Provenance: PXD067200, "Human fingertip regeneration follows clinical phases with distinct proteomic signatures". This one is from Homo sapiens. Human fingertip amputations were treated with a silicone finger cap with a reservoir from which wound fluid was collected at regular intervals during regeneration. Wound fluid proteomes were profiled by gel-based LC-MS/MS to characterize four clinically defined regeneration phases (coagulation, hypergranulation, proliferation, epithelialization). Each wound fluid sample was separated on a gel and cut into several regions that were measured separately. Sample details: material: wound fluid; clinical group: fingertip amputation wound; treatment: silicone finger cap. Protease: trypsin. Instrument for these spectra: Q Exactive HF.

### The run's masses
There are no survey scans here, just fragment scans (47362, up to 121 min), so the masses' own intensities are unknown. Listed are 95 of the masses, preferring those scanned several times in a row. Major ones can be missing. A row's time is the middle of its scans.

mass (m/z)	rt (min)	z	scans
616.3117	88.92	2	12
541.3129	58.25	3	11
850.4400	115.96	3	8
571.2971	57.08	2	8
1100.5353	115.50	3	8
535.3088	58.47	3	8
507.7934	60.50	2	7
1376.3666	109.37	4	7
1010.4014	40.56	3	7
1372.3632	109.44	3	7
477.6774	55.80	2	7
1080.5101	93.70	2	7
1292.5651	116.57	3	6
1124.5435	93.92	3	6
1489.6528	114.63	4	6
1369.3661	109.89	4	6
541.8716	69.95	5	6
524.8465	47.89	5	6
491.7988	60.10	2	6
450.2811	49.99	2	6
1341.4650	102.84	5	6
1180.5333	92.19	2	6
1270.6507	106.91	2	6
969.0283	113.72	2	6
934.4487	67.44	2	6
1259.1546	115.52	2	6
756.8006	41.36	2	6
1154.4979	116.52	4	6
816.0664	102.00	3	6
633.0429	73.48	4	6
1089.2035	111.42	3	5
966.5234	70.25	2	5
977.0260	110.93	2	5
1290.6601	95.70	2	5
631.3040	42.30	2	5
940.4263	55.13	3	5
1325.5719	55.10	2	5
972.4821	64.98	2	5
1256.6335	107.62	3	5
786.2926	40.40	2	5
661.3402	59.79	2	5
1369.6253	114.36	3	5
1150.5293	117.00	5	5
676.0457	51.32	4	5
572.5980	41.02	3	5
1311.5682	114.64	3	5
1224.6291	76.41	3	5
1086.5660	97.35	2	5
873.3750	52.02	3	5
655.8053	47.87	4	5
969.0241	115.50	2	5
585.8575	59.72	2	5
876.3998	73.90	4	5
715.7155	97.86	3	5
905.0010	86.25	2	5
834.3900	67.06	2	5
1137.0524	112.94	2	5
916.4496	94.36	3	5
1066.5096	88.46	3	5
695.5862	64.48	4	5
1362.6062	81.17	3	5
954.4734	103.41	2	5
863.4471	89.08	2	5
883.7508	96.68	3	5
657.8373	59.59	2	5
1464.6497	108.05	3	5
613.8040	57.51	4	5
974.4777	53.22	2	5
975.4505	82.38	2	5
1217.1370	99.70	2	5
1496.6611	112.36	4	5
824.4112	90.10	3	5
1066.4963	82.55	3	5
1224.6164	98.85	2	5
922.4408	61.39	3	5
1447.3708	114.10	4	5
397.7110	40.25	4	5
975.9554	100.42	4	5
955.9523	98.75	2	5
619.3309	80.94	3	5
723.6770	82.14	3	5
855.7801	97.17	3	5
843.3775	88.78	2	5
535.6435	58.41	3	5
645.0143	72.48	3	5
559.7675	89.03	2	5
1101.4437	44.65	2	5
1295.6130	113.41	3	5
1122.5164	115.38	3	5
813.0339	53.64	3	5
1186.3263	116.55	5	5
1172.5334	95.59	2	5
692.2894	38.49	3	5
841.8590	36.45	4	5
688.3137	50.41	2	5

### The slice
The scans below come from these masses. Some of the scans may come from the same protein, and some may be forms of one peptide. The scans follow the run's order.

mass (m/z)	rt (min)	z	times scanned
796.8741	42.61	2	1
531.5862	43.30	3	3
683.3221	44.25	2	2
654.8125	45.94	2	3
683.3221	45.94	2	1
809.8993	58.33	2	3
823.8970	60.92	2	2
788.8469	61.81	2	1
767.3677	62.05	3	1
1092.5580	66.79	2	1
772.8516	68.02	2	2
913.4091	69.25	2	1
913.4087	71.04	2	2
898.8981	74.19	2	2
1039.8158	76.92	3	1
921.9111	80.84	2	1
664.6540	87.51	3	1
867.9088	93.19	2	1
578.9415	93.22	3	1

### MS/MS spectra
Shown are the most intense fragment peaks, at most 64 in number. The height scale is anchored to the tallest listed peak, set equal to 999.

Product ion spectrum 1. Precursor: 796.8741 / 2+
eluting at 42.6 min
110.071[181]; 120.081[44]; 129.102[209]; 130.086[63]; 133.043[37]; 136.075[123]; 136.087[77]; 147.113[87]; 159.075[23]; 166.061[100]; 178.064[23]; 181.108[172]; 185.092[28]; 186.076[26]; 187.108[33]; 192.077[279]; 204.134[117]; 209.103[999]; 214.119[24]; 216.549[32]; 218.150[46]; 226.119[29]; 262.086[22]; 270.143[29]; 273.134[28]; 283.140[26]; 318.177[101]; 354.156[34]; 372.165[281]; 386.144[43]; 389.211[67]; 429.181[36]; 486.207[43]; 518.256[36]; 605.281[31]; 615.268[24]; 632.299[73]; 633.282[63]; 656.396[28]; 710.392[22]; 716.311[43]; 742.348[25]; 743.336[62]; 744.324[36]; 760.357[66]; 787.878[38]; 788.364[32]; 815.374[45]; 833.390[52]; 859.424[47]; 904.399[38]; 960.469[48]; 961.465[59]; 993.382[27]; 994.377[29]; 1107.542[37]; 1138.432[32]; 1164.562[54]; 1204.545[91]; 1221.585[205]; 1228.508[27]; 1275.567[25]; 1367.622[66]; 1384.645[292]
Peak identities: no assignments
Ranking: no reliable match

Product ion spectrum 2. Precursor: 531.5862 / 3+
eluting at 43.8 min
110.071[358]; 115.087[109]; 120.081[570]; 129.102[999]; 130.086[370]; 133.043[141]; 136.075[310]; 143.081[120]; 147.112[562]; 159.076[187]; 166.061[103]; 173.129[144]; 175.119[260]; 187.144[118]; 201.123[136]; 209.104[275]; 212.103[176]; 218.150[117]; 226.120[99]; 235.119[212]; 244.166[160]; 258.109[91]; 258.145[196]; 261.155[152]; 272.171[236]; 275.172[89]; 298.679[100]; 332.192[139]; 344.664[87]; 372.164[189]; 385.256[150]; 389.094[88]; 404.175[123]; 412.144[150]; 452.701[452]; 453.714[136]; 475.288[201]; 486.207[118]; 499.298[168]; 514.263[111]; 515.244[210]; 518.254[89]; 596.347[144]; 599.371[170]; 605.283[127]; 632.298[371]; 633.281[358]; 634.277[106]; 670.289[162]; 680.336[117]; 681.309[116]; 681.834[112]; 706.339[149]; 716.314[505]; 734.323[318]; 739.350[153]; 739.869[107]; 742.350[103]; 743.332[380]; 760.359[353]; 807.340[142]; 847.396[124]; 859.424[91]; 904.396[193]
Peak identities: {"y1": 147.112, "y2": 261.155, "y3": 332.192, "y4": 518.254, "y5": 632.298, "y6": 760.359, "y7": 859.424, "b2": 209.104, "b3": 372.164, "b5": 486.207, "b6": 633.281, "b7": 734.323, "y1-18": 129.102, "y1-17": 130.086, "y6-18": 742.350, "y6-17": 743.332, "b7-18": 716.314, "a6": 605.283, "int. TV-28": 173.129, "int. TV": 201.123, "int. E(cam)A": 258.109, "Imm-H": 110.071, "Imm-F": 120.081, "Imm-Y": 136.075}
Ranking: {"AHYGGFTVQNE(cam)ANK": 0.90}

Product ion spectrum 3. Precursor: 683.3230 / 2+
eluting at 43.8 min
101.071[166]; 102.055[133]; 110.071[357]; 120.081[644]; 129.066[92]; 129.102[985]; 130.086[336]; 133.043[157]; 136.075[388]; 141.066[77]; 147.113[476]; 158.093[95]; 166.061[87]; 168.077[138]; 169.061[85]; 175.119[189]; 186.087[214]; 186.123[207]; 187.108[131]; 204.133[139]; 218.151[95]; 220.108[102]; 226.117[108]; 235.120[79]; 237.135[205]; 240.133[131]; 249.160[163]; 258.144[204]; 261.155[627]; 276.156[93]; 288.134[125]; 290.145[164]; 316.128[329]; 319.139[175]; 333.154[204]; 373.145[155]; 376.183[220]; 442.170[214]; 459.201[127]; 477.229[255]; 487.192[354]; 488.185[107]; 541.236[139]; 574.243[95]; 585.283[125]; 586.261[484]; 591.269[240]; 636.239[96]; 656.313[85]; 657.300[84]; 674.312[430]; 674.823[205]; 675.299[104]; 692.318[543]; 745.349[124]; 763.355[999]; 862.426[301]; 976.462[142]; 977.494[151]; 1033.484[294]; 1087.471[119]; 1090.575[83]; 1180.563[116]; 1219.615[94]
Peak identities: {"y1": 147.113, "y2": 204.133, "y3": 376.183, "y4": 477.229, "y5": 591.269, "y6": 692.318, "y7": 763.355, "y8": 862.426, "y9": 976.462, "y10": 1033.484, "y11": 1180.563, "b2": 186.087, "b3": 333.154, "b7": 674.312, "y1-18": 129.102, "y1-17": 130.086, "y2-18": 186.123, "y2-17": 187.108, "y5-17": 574.243, "y6-17": 675.299, "y7-18": 745.349, "b2-18": 168.077, "b2-17": 169.061, "b3-17": 316.128, "b4-17": 373.145, "b5-17": 487.192, "b6-18": 585.283, "b6-17": 586.261, "b7-18": 656.313, "b7-17": 657.300, "a1": 101.071, "a2": 158.093, "int. FGN": 319.139, "Imm-F": 120.081}
Ranking: {"QGFGNVATNTD(cam)GK": 0.60, "QGFGNVATNTDGK(cam)": 0.10, "other": 0.30}

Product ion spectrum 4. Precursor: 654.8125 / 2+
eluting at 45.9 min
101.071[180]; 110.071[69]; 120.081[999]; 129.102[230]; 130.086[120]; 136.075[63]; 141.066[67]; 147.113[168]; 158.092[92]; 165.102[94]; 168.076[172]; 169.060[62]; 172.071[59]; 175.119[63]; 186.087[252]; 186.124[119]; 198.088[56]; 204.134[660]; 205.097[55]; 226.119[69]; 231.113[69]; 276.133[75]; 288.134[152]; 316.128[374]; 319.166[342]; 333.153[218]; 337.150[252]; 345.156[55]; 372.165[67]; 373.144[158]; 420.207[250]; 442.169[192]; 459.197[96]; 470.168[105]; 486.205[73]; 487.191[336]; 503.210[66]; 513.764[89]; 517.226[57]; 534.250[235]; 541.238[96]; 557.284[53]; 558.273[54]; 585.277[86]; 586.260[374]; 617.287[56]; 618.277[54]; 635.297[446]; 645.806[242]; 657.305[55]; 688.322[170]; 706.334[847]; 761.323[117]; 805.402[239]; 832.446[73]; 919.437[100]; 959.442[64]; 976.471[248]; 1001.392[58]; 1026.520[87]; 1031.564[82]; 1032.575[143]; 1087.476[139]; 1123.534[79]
Peak identities: {"y1": 147.113, "y2": 204.134, "y4": 420.207, "y5": 534.250, "y6": 635.297, "y7": 706.334, "y8": 805.402, "y9": 919.437, "y10": 976.471, "y11": 1123.534, "b2": 186.087, "b3": 333.153, "y1-18": 129.102, "y1-17": 130.086, "y2-18": 186.124, "y5-17": 517.226, "y6-18": 617.287, "y6-17": 618.277, "y7-18": 688.322, "y7-17^2": 345.156, "y10-17": 959.442, "b2-18": 168.076, "b2-17": 169.060, "b3-17": 316.128, "b4-18": 372.165, "b4-17": 373.144, "b5-18": 486.205, "b5-17": 487.191, "b6-18": 585.277, "b6-17": 586.260, "b7-17": 657.305, "b11-18": 1087.476, "a1": 101.071, "a2": 158.092, "p-18^2": 645.806, "int. GN": 172.071, "int. GF": 205.097, "Imm-F": 120.081}
Ranking: {"QGFGNVATNTDGK": 0.99}

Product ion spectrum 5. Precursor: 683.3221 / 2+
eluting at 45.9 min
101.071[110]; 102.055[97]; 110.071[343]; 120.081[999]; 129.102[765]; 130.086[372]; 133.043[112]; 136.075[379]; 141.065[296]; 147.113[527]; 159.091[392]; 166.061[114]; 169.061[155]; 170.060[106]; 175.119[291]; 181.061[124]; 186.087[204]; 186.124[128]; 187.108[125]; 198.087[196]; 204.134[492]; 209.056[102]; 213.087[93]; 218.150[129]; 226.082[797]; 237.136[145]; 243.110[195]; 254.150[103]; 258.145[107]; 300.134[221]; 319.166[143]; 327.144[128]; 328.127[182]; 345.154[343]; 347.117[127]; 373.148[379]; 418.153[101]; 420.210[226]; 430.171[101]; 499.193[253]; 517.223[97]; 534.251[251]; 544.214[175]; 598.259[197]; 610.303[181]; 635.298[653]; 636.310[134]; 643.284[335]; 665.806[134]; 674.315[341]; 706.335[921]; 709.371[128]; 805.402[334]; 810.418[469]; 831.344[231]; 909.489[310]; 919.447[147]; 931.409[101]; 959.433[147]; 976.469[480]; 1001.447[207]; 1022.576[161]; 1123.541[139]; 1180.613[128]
Peak identities: no assignments
Ranking: not identified

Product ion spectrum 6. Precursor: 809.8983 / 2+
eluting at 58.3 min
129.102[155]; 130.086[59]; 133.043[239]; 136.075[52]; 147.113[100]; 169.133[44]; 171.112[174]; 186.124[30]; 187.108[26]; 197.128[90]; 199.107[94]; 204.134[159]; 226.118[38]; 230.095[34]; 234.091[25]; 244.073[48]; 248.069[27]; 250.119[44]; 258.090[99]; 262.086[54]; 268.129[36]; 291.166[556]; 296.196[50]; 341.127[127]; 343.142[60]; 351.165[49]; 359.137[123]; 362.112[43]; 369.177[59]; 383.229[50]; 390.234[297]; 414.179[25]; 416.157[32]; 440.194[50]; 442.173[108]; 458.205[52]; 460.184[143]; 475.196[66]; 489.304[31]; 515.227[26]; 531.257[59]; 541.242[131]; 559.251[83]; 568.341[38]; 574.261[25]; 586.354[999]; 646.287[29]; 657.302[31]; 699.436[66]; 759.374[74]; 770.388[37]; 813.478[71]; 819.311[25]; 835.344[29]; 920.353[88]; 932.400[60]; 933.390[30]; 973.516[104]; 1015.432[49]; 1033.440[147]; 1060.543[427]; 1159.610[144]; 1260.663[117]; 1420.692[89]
Peak identities: {"y1": 147.113, "y2": 204.134, "y3": 291.166, "y4": 390.234, "y5": 489.304, "y6": 586.354, "y7": 699.436, "y8": 813.478, "y9": 973.516, "y10": 1060.543, "y11": 1159.610, "y12": 1260.663, "y13": 1420.692, "y14^2": 759.374, "b2": 199.107, "b3": 359.137, "b4": 460.184, "b5": 559.251, "b6": 646.287, "b8": 920.353, "b9": 1033.440, "y1-18": 129.102, "y1-17": 130.086, "y2-18": 186.124, "y2-17": 187.108, "y6-18": 568.341, "b3-18": 341.127, "b4-18": 442.173, "b5-18": 541.242, "b9-18": 1015.432, "a2": 171.112, "a5": 531.257, "int. PV-28": 169.133, "int. PV": 197.128, "int. PC(cam)-28": 230.095, "int. C(cam)T-28": 234.091, "int. C(cam)T-18": 244.073, "int. SC(cam)": 248.069, "int. PC(cam)": 258.090, "int. C(cam)T": 262.086, "int. PVV": 296.196, "int. SC(cam)N": 362.112, "int. PVVS": 383.229, "int. PC(cam)TV": 458.205, "int. SC(cam)NI": 475.196, "Imm-C(cam)": 133.043}
Ranking: {"TPC(cam)TVSC(cam)NIPVVSGK": 0.99}

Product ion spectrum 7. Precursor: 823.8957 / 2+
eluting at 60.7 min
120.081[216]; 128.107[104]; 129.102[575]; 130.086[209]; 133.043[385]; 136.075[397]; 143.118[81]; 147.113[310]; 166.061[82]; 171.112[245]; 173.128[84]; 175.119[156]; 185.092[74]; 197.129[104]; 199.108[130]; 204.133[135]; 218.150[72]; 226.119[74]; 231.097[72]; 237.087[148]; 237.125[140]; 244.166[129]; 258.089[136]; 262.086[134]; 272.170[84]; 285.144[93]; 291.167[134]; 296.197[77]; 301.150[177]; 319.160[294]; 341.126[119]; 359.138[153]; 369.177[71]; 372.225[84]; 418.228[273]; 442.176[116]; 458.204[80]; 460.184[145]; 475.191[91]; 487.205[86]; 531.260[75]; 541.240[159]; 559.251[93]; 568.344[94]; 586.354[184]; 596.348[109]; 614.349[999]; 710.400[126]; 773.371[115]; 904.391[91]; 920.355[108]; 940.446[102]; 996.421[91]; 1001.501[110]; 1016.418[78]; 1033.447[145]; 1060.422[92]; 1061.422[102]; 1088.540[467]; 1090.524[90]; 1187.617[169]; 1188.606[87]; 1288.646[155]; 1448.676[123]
Relative to scan 6, this peptide measures about 27.99 Da heavier. Shared peaks include that scan's b2, b3, b4, b5, b8, b9, y1 and y2. Moved by the same mass: scan 6's y3 to 319.160, y4 to 418.228, y6 to 614.349, y9 to 1001.501, y10 to 1088.540.
Peak identities: {"y1": 147.113, "y2": 204.133, "y3": 319.160, "y4": 418.228, "y6": 614.349, "y9": 1001.501, "y10": 1088.540, "y11": 1187.617, "y12": 1288.646, "y13": 1448.676, "y14^2": 773.371, "b2": 199.108, "b3": 359.138, "b4": 460.184, "b5": 559.251, "b8": 920.355, "b9": 1033.447, "y1-18": 129.102, "y1-17": 130.086, "y3-18": 301.150, "y6-18": 596.348, "y7-17": 710.400, "b3-18": 341.126, "b4-18": 442.176, "b5-18": 541.240, "b9-17": 1016.418, "a2": 171.112, "a5": 531.260, "int. PV": 197.129, "int. PC(cam)": 258.089, "int. C(cam)T": 262.086, "int. PVV": 296.197, "int. PC(cam)TV": 458.204, "Imm-C(cam)": 133.043}
Ranking: {"TPC(cam)TVSC(cam)NIPVVS(fo)GK": 0.90}

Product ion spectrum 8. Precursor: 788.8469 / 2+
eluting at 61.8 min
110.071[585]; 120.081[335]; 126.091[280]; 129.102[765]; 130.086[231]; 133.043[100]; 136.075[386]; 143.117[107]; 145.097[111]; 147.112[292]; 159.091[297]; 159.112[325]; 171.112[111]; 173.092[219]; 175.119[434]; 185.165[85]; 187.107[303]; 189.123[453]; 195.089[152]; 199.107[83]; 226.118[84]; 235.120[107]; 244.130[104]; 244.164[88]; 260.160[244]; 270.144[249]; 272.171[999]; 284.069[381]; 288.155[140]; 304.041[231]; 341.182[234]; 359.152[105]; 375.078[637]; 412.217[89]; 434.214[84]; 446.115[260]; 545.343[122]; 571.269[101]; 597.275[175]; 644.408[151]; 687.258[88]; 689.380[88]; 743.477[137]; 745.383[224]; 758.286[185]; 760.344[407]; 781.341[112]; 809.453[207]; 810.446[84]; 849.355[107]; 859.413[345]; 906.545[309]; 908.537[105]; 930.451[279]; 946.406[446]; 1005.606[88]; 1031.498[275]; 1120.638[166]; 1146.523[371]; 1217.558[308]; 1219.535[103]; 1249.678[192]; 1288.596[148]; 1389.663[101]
Peak identities: {"y1": 147.112, "b2": 195.089, "b8": 781.341, "y1-18": 129.102, "y1-17": 130.086, "Imm-H": 110.071, "Imm-W": 159.091}
Ranking: {"HGTDDGVVWM(diox)NWK": 0.30, "other": 0.70}

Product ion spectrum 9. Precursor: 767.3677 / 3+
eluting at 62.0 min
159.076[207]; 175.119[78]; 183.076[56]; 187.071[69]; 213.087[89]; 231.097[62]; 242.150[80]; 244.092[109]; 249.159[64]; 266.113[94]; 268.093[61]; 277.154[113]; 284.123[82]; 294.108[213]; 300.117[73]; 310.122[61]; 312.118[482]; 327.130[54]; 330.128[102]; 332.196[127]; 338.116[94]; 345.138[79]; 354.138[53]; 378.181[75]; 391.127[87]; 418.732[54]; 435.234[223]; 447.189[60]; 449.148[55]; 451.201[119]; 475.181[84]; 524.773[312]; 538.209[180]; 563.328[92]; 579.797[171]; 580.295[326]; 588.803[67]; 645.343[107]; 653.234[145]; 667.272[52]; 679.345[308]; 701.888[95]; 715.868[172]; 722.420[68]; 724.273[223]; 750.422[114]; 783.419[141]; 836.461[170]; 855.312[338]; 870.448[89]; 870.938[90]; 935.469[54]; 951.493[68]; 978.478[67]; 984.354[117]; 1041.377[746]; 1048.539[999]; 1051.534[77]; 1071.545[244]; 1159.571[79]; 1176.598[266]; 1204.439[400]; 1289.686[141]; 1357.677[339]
Peak identities: no assignments
Ranking: unidentified

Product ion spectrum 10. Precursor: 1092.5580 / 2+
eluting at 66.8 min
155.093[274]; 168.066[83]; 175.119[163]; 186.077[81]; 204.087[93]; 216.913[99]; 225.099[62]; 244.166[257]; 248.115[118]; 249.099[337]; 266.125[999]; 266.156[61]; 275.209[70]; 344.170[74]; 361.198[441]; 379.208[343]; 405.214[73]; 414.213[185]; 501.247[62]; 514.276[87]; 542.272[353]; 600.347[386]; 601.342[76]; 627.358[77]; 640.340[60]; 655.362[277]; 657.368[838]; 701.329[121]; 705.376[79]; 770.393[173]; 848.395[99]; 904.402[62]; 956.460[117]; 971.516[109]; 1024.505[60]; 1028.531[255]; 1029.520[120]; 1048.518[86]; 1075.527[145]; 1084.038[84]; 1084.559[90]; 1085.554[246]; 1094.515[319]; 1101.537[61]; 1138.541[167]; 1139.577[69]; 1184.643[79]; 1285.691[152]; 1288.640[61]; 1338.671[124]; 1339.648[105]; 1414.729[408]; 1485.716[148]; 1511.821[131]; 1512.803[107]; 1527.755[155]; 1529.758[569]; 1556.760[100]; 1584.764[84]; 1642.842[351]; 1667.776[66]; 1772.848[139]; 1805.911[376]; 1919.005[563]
Peak identities: no assignments
Ranking: no peptide assigned

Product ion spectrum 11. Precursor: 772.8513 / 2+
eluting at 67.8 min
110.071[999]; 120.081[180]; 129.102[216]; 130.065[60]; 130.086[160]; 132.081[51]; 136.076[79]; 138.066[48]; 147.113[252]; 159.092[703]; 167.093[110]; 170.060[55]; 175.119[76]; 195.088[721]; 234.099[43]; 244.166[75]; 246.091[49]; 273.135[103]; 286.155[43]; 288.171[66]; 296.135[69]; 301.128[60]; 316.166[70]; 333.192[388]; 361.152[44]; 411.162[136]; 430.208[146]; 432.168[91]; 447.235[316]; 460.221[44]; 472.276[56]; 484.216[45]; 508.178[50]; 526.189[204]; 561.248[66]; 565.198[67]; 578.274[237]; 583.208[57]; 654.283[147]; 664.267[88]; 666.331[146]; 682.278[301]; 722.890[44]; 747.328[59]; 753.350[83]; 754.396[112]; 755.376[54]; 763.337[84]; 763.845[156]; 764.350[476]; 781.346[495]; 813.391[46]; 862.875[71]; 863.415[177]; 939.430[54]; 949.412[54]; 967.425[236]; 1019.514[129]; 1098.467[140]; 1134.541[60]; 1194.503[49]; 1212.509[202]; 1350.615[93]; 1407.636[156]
Peak identities: {"y1": 147.113, "y2": 333.192, "y3": 447.235, "y4": 578.274, "y5": 764.350, "y6": 863.415, "y8": 1019.514, "y9": 1134.541, "y11": 1350.615, "y12": 1407.636, "b2": 195.088, "b3": 296.135, "b4": 411.162, "b5": 526.189, "b6": 583.208, "b7": 682.278, "b8": 781.346, "b9": 967.425, "b9^2": 484.216, "b10": 1098.467, "b11": 1212.509, "y1-18": 129.102, "y1-17": 130.086, "y2-17": 316.166, "y3-17": 430.208, "y4-17": 561.248, "y5-17": 747.328, "b5-18": 508.178, "b6-18": 565.198, "b7-18": 664.267, "b8-18": 763.337, "b9-18": 949.412, "b11-18": 1194.503, "a2": 167.093, "a7": 654.283, "a8": 753.350, "a9": 939.430, "p-18^2": 763.845, "int. MN": 246.091, "int. NW-28": 273.135, "int. VW": 286.155, "int. NW": 301.128, "int. WMN": 432.168, "Imm-H": 110.071, "Imm-W": 159.092}
Ranking: {"HGTDDGVVWMNWK": 0.99}

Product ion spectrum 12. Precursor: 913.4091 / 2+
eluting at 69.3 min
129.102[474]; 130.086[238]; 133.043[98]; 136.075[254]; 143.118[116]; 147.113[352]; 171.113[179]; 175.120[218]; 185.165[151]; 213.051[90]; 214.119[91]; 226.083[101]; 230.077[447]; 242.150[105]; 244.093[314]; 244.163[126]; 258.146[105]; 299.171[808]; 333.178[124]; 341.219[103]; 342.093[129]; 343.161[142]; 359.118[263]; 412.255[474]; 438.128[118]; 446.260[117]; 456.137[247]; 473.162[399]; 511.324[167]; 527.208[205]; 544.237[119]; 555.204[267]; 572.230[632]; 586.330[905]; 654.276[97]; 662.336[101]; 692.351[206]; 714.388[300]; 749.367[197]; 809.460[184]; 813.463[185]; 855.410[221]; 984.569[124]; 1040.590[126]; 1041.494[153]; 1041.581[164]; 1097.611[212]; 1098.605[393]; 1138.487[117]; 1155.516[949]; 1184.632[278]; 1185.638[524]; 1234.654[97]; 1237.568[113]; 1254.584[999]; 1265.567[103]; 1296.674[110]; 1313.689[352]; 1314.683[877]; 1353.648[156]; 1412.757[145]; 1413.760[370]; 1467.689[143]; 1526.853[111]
Peak identities: no assignments
Ranking: none found

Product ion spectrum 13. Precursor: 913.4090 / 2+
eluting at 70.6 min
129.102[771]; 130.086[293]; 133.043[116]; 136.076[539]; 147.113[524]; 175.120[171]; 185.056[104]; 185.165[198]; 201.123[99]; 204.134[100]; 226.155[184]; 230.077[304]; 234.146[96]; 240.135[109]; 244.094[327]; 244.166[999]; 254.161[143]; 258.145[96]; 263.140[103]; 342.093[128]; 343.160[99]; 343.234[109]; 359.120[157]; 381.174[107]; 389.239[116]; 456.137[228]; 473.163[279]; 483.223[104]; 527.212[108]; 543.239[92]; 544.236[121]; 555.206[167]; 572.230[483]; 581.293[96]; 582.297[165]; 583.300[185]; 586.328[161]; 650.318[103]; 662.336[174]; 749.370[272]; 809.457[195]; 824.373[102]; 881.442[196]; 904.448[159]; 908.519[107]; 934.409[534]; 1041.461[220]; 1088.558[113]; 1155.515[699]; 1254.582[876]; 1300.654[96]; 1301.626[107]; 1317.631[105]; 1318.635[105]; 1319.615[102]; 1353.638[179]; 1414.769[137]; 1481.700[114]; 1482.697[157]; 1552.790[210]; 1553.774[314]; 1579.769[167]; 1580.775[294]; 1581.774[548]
Peak identities: {"y1": 147.113, "y3": 389.239, "y5": 662.336, "y6": 749.370, "y9": 1155.515, "y10": 1254.582, "b2": 230.077, "b3": 359.120, "b4": 473.163, "b5": 572.230, "y1-18": 129.102, "y1-17": 130.086, "y2-18": 258.145, "b3-17": 342.093, "b4-17": 456.137, "b5-17": 555.206, "a5": 544.236, "int. ENV": 343.160, "Imm-Y": 136.076}
Ranking: {"DNENVVNEYSSE(cam)LEK": 0.75, "other": 0.25}

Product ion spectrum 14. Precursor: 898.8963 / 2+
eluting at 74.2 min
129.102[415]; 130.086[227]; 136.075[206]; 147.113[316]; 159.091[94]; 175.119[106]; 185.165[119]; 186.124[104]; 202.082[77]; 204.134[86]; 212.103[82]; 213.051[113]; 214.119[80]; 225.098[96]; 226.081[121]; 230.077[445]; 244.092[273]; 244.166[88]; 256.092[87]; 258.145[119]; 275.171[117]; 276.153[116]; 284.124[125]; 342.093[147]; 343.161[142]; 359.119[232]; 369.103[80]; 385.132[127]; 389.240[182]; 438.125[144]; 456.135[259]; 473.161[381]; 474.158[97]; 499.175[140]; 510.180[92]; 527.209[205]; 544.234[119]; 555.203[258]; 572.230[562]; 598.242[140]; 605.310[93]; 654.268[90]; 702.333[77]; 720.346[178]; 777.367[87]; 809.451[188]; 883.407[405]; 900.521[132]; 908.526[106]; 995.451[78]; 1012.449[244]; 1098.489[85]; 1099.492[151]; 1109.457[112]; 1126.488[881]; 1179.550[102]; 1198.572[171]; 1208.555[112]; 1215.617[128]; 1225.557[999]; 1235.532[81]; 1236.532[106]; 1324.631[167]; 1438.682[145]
Peak identities: {"y1": 147.113, "y2": 276.153, "y3": 389.240, "y5": 605.310, "y6": 720.346, "y7": 883.407, "y8": 1012.449, "y9": 1126.488, "y10": 1225.557, "y11": 1324.631, "y12": 1438.682, "b2": 230.077, "b3": 359.119, "b4": 473.161, "b5": 572.230, "y1-18": 129.102, "y1-17": 130.086, "y2-18": 258.145, "y6-18": 702.333, "y9-17": 1109.457, "b2-17": 213.051, "b3-17": 342.093, "b4-17": 456.135, "b5-17": 555.203, "b6-17": 654.268, "a2": 202.082, "a5": 544.234, "int. NV-28": 186.124, "int. NV": 214.119, "int. NE-18": 226.081, "int. NE": 244.092, "int. ENV": 343.161, "Imm-Y": 136.075}
Ranking: {"DNENVVNEYS(fo)SELEK": 0.85, "DNENVVNEYSS(fo)ELEK": 0.05}

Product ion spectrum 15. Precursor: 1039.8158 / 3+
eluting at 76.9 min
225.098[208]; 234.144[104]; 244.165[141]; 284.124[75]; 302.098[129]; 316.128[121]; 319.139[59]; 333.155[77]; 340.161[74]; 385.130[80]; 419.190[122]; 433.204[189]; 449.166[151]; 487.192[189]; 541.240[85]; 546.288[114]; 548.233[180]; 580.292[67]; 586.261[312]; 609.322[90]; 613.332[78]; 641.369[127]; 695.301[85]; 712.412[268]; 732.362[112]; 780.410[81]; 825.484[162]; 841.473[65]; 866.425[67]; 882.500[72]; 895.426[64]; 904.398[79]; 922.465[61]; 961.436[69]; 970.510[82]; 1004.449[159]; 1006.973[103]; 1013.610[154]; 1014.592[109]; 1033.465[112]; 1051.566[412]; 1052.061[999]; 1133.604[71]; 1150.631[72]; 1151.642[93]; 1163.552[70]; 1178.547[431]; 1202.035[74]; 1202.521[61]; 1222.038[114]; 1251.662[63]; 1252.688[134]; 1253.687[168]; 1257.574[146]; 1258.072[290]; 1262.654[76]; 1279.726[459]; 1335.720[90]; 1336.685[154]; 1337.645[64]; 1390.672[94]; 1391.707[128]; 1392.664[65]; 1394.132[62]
Peak identities: {"y4": 433.204, "y5": 546.288, "y6": 732.362, "y7": 895.426, "y10": 1178.547, "y17^2": 1006.973, "y22^2": 1258.072, "b3": 333.155, "b3-17": 316.128, "b5-17": 487.192, "b6-17": 586.261, "b18-18^2": 961.436, "int. PGE": 284.124, "int. FGN": 319.139}
Ranking: {"QGFGNVATNTDGK(me3)NYC(cam)GLPGEYWLGNDK": 0.35, "other": 0.65}

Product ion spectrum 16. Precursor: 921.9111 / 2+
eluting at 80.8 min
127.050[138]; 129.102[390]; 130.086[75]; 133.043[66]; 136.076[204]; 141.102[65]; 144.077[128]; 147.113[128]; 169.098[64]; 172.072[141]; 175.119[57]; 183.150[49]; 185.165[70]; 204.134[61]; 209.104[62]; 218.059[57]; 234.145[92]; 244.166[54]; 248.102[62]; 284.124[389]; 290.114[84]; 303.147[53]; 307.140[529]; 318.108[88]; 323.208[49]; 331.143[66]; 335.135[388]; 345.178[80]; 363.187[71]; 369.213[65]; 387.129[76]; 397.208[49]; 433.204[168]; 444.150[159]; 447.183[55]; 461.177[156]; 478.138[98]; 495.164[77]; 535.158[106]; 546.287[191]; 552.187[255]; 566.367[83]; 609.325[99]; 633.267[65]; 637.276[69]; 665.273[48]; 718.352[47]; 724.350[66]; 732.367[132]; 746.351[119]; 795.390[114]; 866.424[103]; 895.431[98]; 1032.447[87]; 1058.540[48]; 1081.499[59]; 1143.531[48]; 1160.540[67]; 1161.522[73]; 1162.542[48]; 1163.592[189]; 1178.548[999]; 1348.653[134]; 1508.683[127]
Peak identities: {"y1": 147.113, "y4": 433.204, "y5": 546.287, "y6": 732.367, "y7": 895.431, "y9": 1081.499, "y10": 1178.548, "y12": 1348.653, "y13": 1508.683, "b1": 172.072, "b2": 335.135, "b3": 495.164, "b4": 552.187, "b5": 665.273, "y1-18": 129.102, "y1-17": 130.086, "y10-18": 1160.540, "y10-17": 1161.522, "b2-17": 318.108, "b3-17": 478.138, "b4-17": 535.158, "a1": 144.077, "a2": 307.140, "a5": 637.276, "int. C(cam)G": 218.059, "int. PGE": 284.124, "int. C(cam)GL": 331.143, "int. LPGE": 397.208, "int. PGEYW": 633.267, "int. PGEYWL": 746.351, "Imm-C(cam)": 133.043, "Imm-Y": 136.076}
Ranking: {"(cam)-NYC(cam)GLPGEYWLGNDK": 0.75, "other": 0.25}

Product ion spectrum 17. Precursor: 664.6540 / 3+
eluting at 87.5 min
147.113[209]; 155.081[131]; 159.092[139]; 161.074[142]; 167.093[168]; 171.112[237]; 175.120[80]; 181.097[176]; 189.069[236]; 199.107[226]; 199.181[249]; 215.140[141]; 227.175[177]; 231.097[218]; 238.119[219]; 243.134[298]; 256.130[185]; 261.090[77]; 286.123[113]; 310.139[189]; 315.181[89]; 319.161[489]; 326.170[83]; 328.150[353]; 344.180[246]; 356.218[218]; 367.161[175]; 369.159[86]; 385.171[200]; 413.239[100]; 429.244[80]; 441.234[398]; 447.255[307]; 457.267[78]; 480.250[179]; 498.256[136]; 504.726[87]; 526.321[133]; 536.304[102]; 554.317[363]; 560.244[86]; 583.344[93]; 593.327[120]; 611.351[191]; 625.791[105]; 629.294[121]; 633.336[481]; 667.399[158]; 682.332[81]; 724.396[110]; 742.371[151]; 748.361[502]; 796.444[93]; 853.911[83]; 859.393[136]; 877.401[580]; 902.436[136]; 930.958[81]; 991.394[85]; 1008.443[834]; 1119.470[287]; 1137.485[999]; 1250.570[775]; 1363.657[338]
Peak identities: {"y1": 147.113, "y3": 319.161, "y4": 447.255, "y5": 633.336, "y6": 748.361, "y7": 877.401, "y8": 1008.443, "y8^2": 504.726, "y9": 1137.485, "y10": 1250.570, "y10^2": 625.791, "y11": 1363.657, "y11^2": 682.332, "y14^2": 853.911, "y15^2": 902.436, "y16^2": 930.958, "b2": 189.069, "b3": 286.123, "b6": 629.294, "b7": 742.371, "y4-18": 429.244, "y7-18": 859.393, "y9-18": 1119.470, "y9-18^2": 560.244, "b4-18": 369.159, "a2": 161.074, "int. GP": 155.081, "int. PT-28": 171.112, "int. PT-18": 181.097, "int. PT": 199.107, "int. LL-28": 199.181, "int. EL-28": 215.140, "int. LL": 227.175, "int. TE": 231.097, "int. GPT-18": 238.119, "int. EL": 243.134, "int. GPT": 256.130, "int. EM": 261.090, "int. PTE-18": 310.139, "int. WK": 315.181, "int. TEL-18": 326.170, "int. PTE": 328.150, "int. TEL": 344.180, "int. ELL": 356.218, "int. GPTE": 385.171, "int. PTEL": 441.234, "int. TELL": 457.267, "int. PTELL": 554.317, "int. PTELLI": 667.399, "Imm-W": 159.092}
Ranking: {"MGPTELLIEMEDWKGDK": 0.99}

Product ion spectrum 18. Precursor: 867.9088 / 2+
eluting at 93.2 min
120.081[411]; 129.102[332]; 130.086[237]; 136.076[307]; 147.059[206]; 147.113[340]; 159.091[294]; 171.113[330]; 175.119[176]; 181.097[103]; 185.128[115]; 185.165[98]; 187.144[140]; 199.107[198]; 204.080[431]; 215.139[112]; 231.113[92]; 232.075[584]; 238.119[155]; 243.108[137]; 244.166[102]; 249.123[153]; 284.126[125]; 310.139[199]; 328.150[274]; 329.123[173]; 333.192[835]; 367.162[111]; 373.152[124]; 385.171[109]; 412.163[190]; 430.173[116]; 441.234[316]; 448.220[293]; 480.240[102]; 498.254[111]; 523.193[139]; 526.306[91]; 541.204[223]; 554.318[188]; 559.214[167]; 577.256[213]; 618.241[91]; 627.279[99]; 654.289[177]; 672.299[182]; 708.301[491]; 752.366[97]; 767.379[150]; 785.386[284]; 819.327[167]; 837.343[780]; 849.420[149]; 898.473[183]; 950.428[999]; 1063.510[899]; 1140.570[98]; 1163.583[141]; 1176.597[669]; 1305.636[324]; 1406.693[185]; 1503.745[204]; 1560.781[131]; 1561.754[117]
Peak identities: {"y1": 147.113, "y2": 333.192, "y3": 448.220, "y4": 577.256, "y5": 708.301, "y6": 837.343, "y7": 950.428, "y8": 1063.510, "y9": 1176.597, "y10": 1305.636, "y11": 1406.693, "y12": 1503.745, "y12^2": 752.366, "y13": 1560.781, "b2": 232.075, "b3": 329.123, "b4": 430.173, "b5": 559.214, "b6": 672.299, "b7": 785.386, "b8": 898.473, "y1-18": 129.102, "y1-17": 130.086, "y6-18": 819.327, "b4-18": 412.163, "b5-18": 541.204, "b6-18": 654.289, "b7-18": 767.379, "a1": 147.059, "a2": 204.080, "int. PT-28": 171.113, "int. PT-18": 181.097, "int. PT": 199.107, "int. PTE-18": 310.139, "int. PTE": 328.150, "int. GPTE": 385.171, "int. PTEL": 441.234, "int. PTELL": 554.318, "Imm-W": 159.091}
Ranking: {"(carb)-MGPTELLIEMEDWK": 0.60, "other": 0.40}

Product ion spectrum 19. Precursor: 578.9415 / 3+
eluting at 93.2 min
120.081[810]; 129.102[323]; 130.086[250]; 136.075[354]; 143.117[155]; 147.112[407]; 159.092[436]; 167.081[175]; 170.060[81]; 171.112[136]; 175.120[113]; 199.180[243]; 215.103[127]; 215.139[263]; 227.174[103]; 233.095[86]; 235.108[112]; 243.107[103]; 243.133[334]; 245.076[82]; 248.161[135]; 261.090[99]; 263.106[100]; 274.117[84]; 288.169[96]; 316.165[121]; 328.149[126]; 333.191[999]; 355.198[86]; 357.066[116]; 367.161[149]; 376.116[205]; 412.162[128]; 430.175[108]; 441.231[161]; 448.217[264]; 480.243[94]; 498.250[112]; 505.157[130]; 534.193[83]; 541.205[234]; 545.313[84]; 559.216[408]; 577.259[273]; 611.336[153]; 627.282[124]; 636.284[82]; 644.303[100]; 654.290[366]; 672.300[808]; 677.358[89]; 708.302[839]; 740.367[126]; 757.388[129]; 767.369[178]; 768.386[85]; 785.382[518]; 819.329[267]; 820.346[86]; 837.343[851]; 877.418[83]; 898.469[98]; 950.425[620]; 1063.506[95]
Peak identities: {"y1": 147.112, "y2": 333.191, "y3": 448.217, "y4": 577.259, "y5": 708.302, "y6": 837.343, "y7": 950.425, "y8": 1063.506, "b4": 430.175, "b5": 559.216, "b6": 672.300, "b7": 785.382, "b8": 898.469, "y1-18": 129.102, "y1-17": 130.086, "y2-17": 316.165, "y6-18": 819.329, "b4-18": 412.162, "b5-18": 541.205, "b6-18": 654.290, "b7-18": 767.369, "a6": 644.303, "a7": 757.388, "int. LL-28": 199.180, "int. EL-28": 215.139, "int. LL": 227.174, "int. EM-28": 233.095, "int. EL": 243.133, "int. ED": 245.076, "int. EM": 261.090, "int. PTE": 328.149, "int. MED": 376.116, "int. PTEL": 441.231, "int. EMED": 505.157, "Imm-W": 159.092}
Ranking: {"(carb)-MGPTELLIEMEDWK": 0.65, "other": 0.35}

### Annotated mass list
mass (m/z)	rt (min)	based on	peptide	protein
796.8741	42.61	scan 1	unlabelled	-
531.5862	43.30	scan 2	AHYGGFTVQNE(cam)ANK	FGB
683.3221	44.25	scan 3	QGFGNVATNTD(cam)GK (uncertain)	FGB, if the peptide is right
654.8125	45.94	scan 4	QGFGNVATNTDGK	FGB
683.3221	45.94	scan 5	unlabelled	-
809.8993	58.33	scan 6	TPC(cam)TVSC(cam)NIPVVSGK	FGB
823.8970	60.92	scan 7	TPC(cam)TVSC(cam)NIPVVS(fo)GK	FGB
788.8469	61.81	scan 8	HGTDDGVVWM(diox)NWK (only a guess)	FGB, if the peptide is right
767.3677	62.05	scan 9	unlabelled	-
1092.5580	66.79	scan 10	unlabelled	-
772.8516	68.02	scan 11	HGTDDGVVWMNWK	FGB
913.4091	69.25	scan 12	unlabelled	-
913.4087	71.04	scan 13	DNENVVNEYSSE(cam)LEK (uncertain)	FGB, if the peptide is right
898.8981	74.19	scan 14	DNENVVNEYS(fo)SELEK (site uncertain)	FGB
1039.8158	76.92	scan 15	QGFGNVATNTDGK(me3)NYC(cam)GLPGEYWLGNDK (only a guess)	FGB, if the peptide is right
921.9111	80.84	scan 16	(cam)-NYC(cam)GLPGEYWLGNDK (uncertain)	FGB, if the peptide is right
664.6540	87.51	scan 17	MGPTELLIEMEDWKGDK	FGB
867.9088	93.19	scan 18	(carb)-MGPTELLIEMEDWK (uncertain)	FGB, if the peptide is right
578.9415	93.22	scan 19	(carb)-MGPTELLIEMEDWK (uncertain)	FGB, if the peptide is right

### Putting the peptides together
- Scans 2, 4, 6, 7, 11, 14 and 17: 6 peptides of Fibrinogen beta chain (FGB, P02675). These scans cover residues 164-178, 225-239, 301-313, 335-351, 354-367 and 459-471 of its 491 residues. Scans 3, 8, 13, 15, 16, 18 and 19 may belong here too.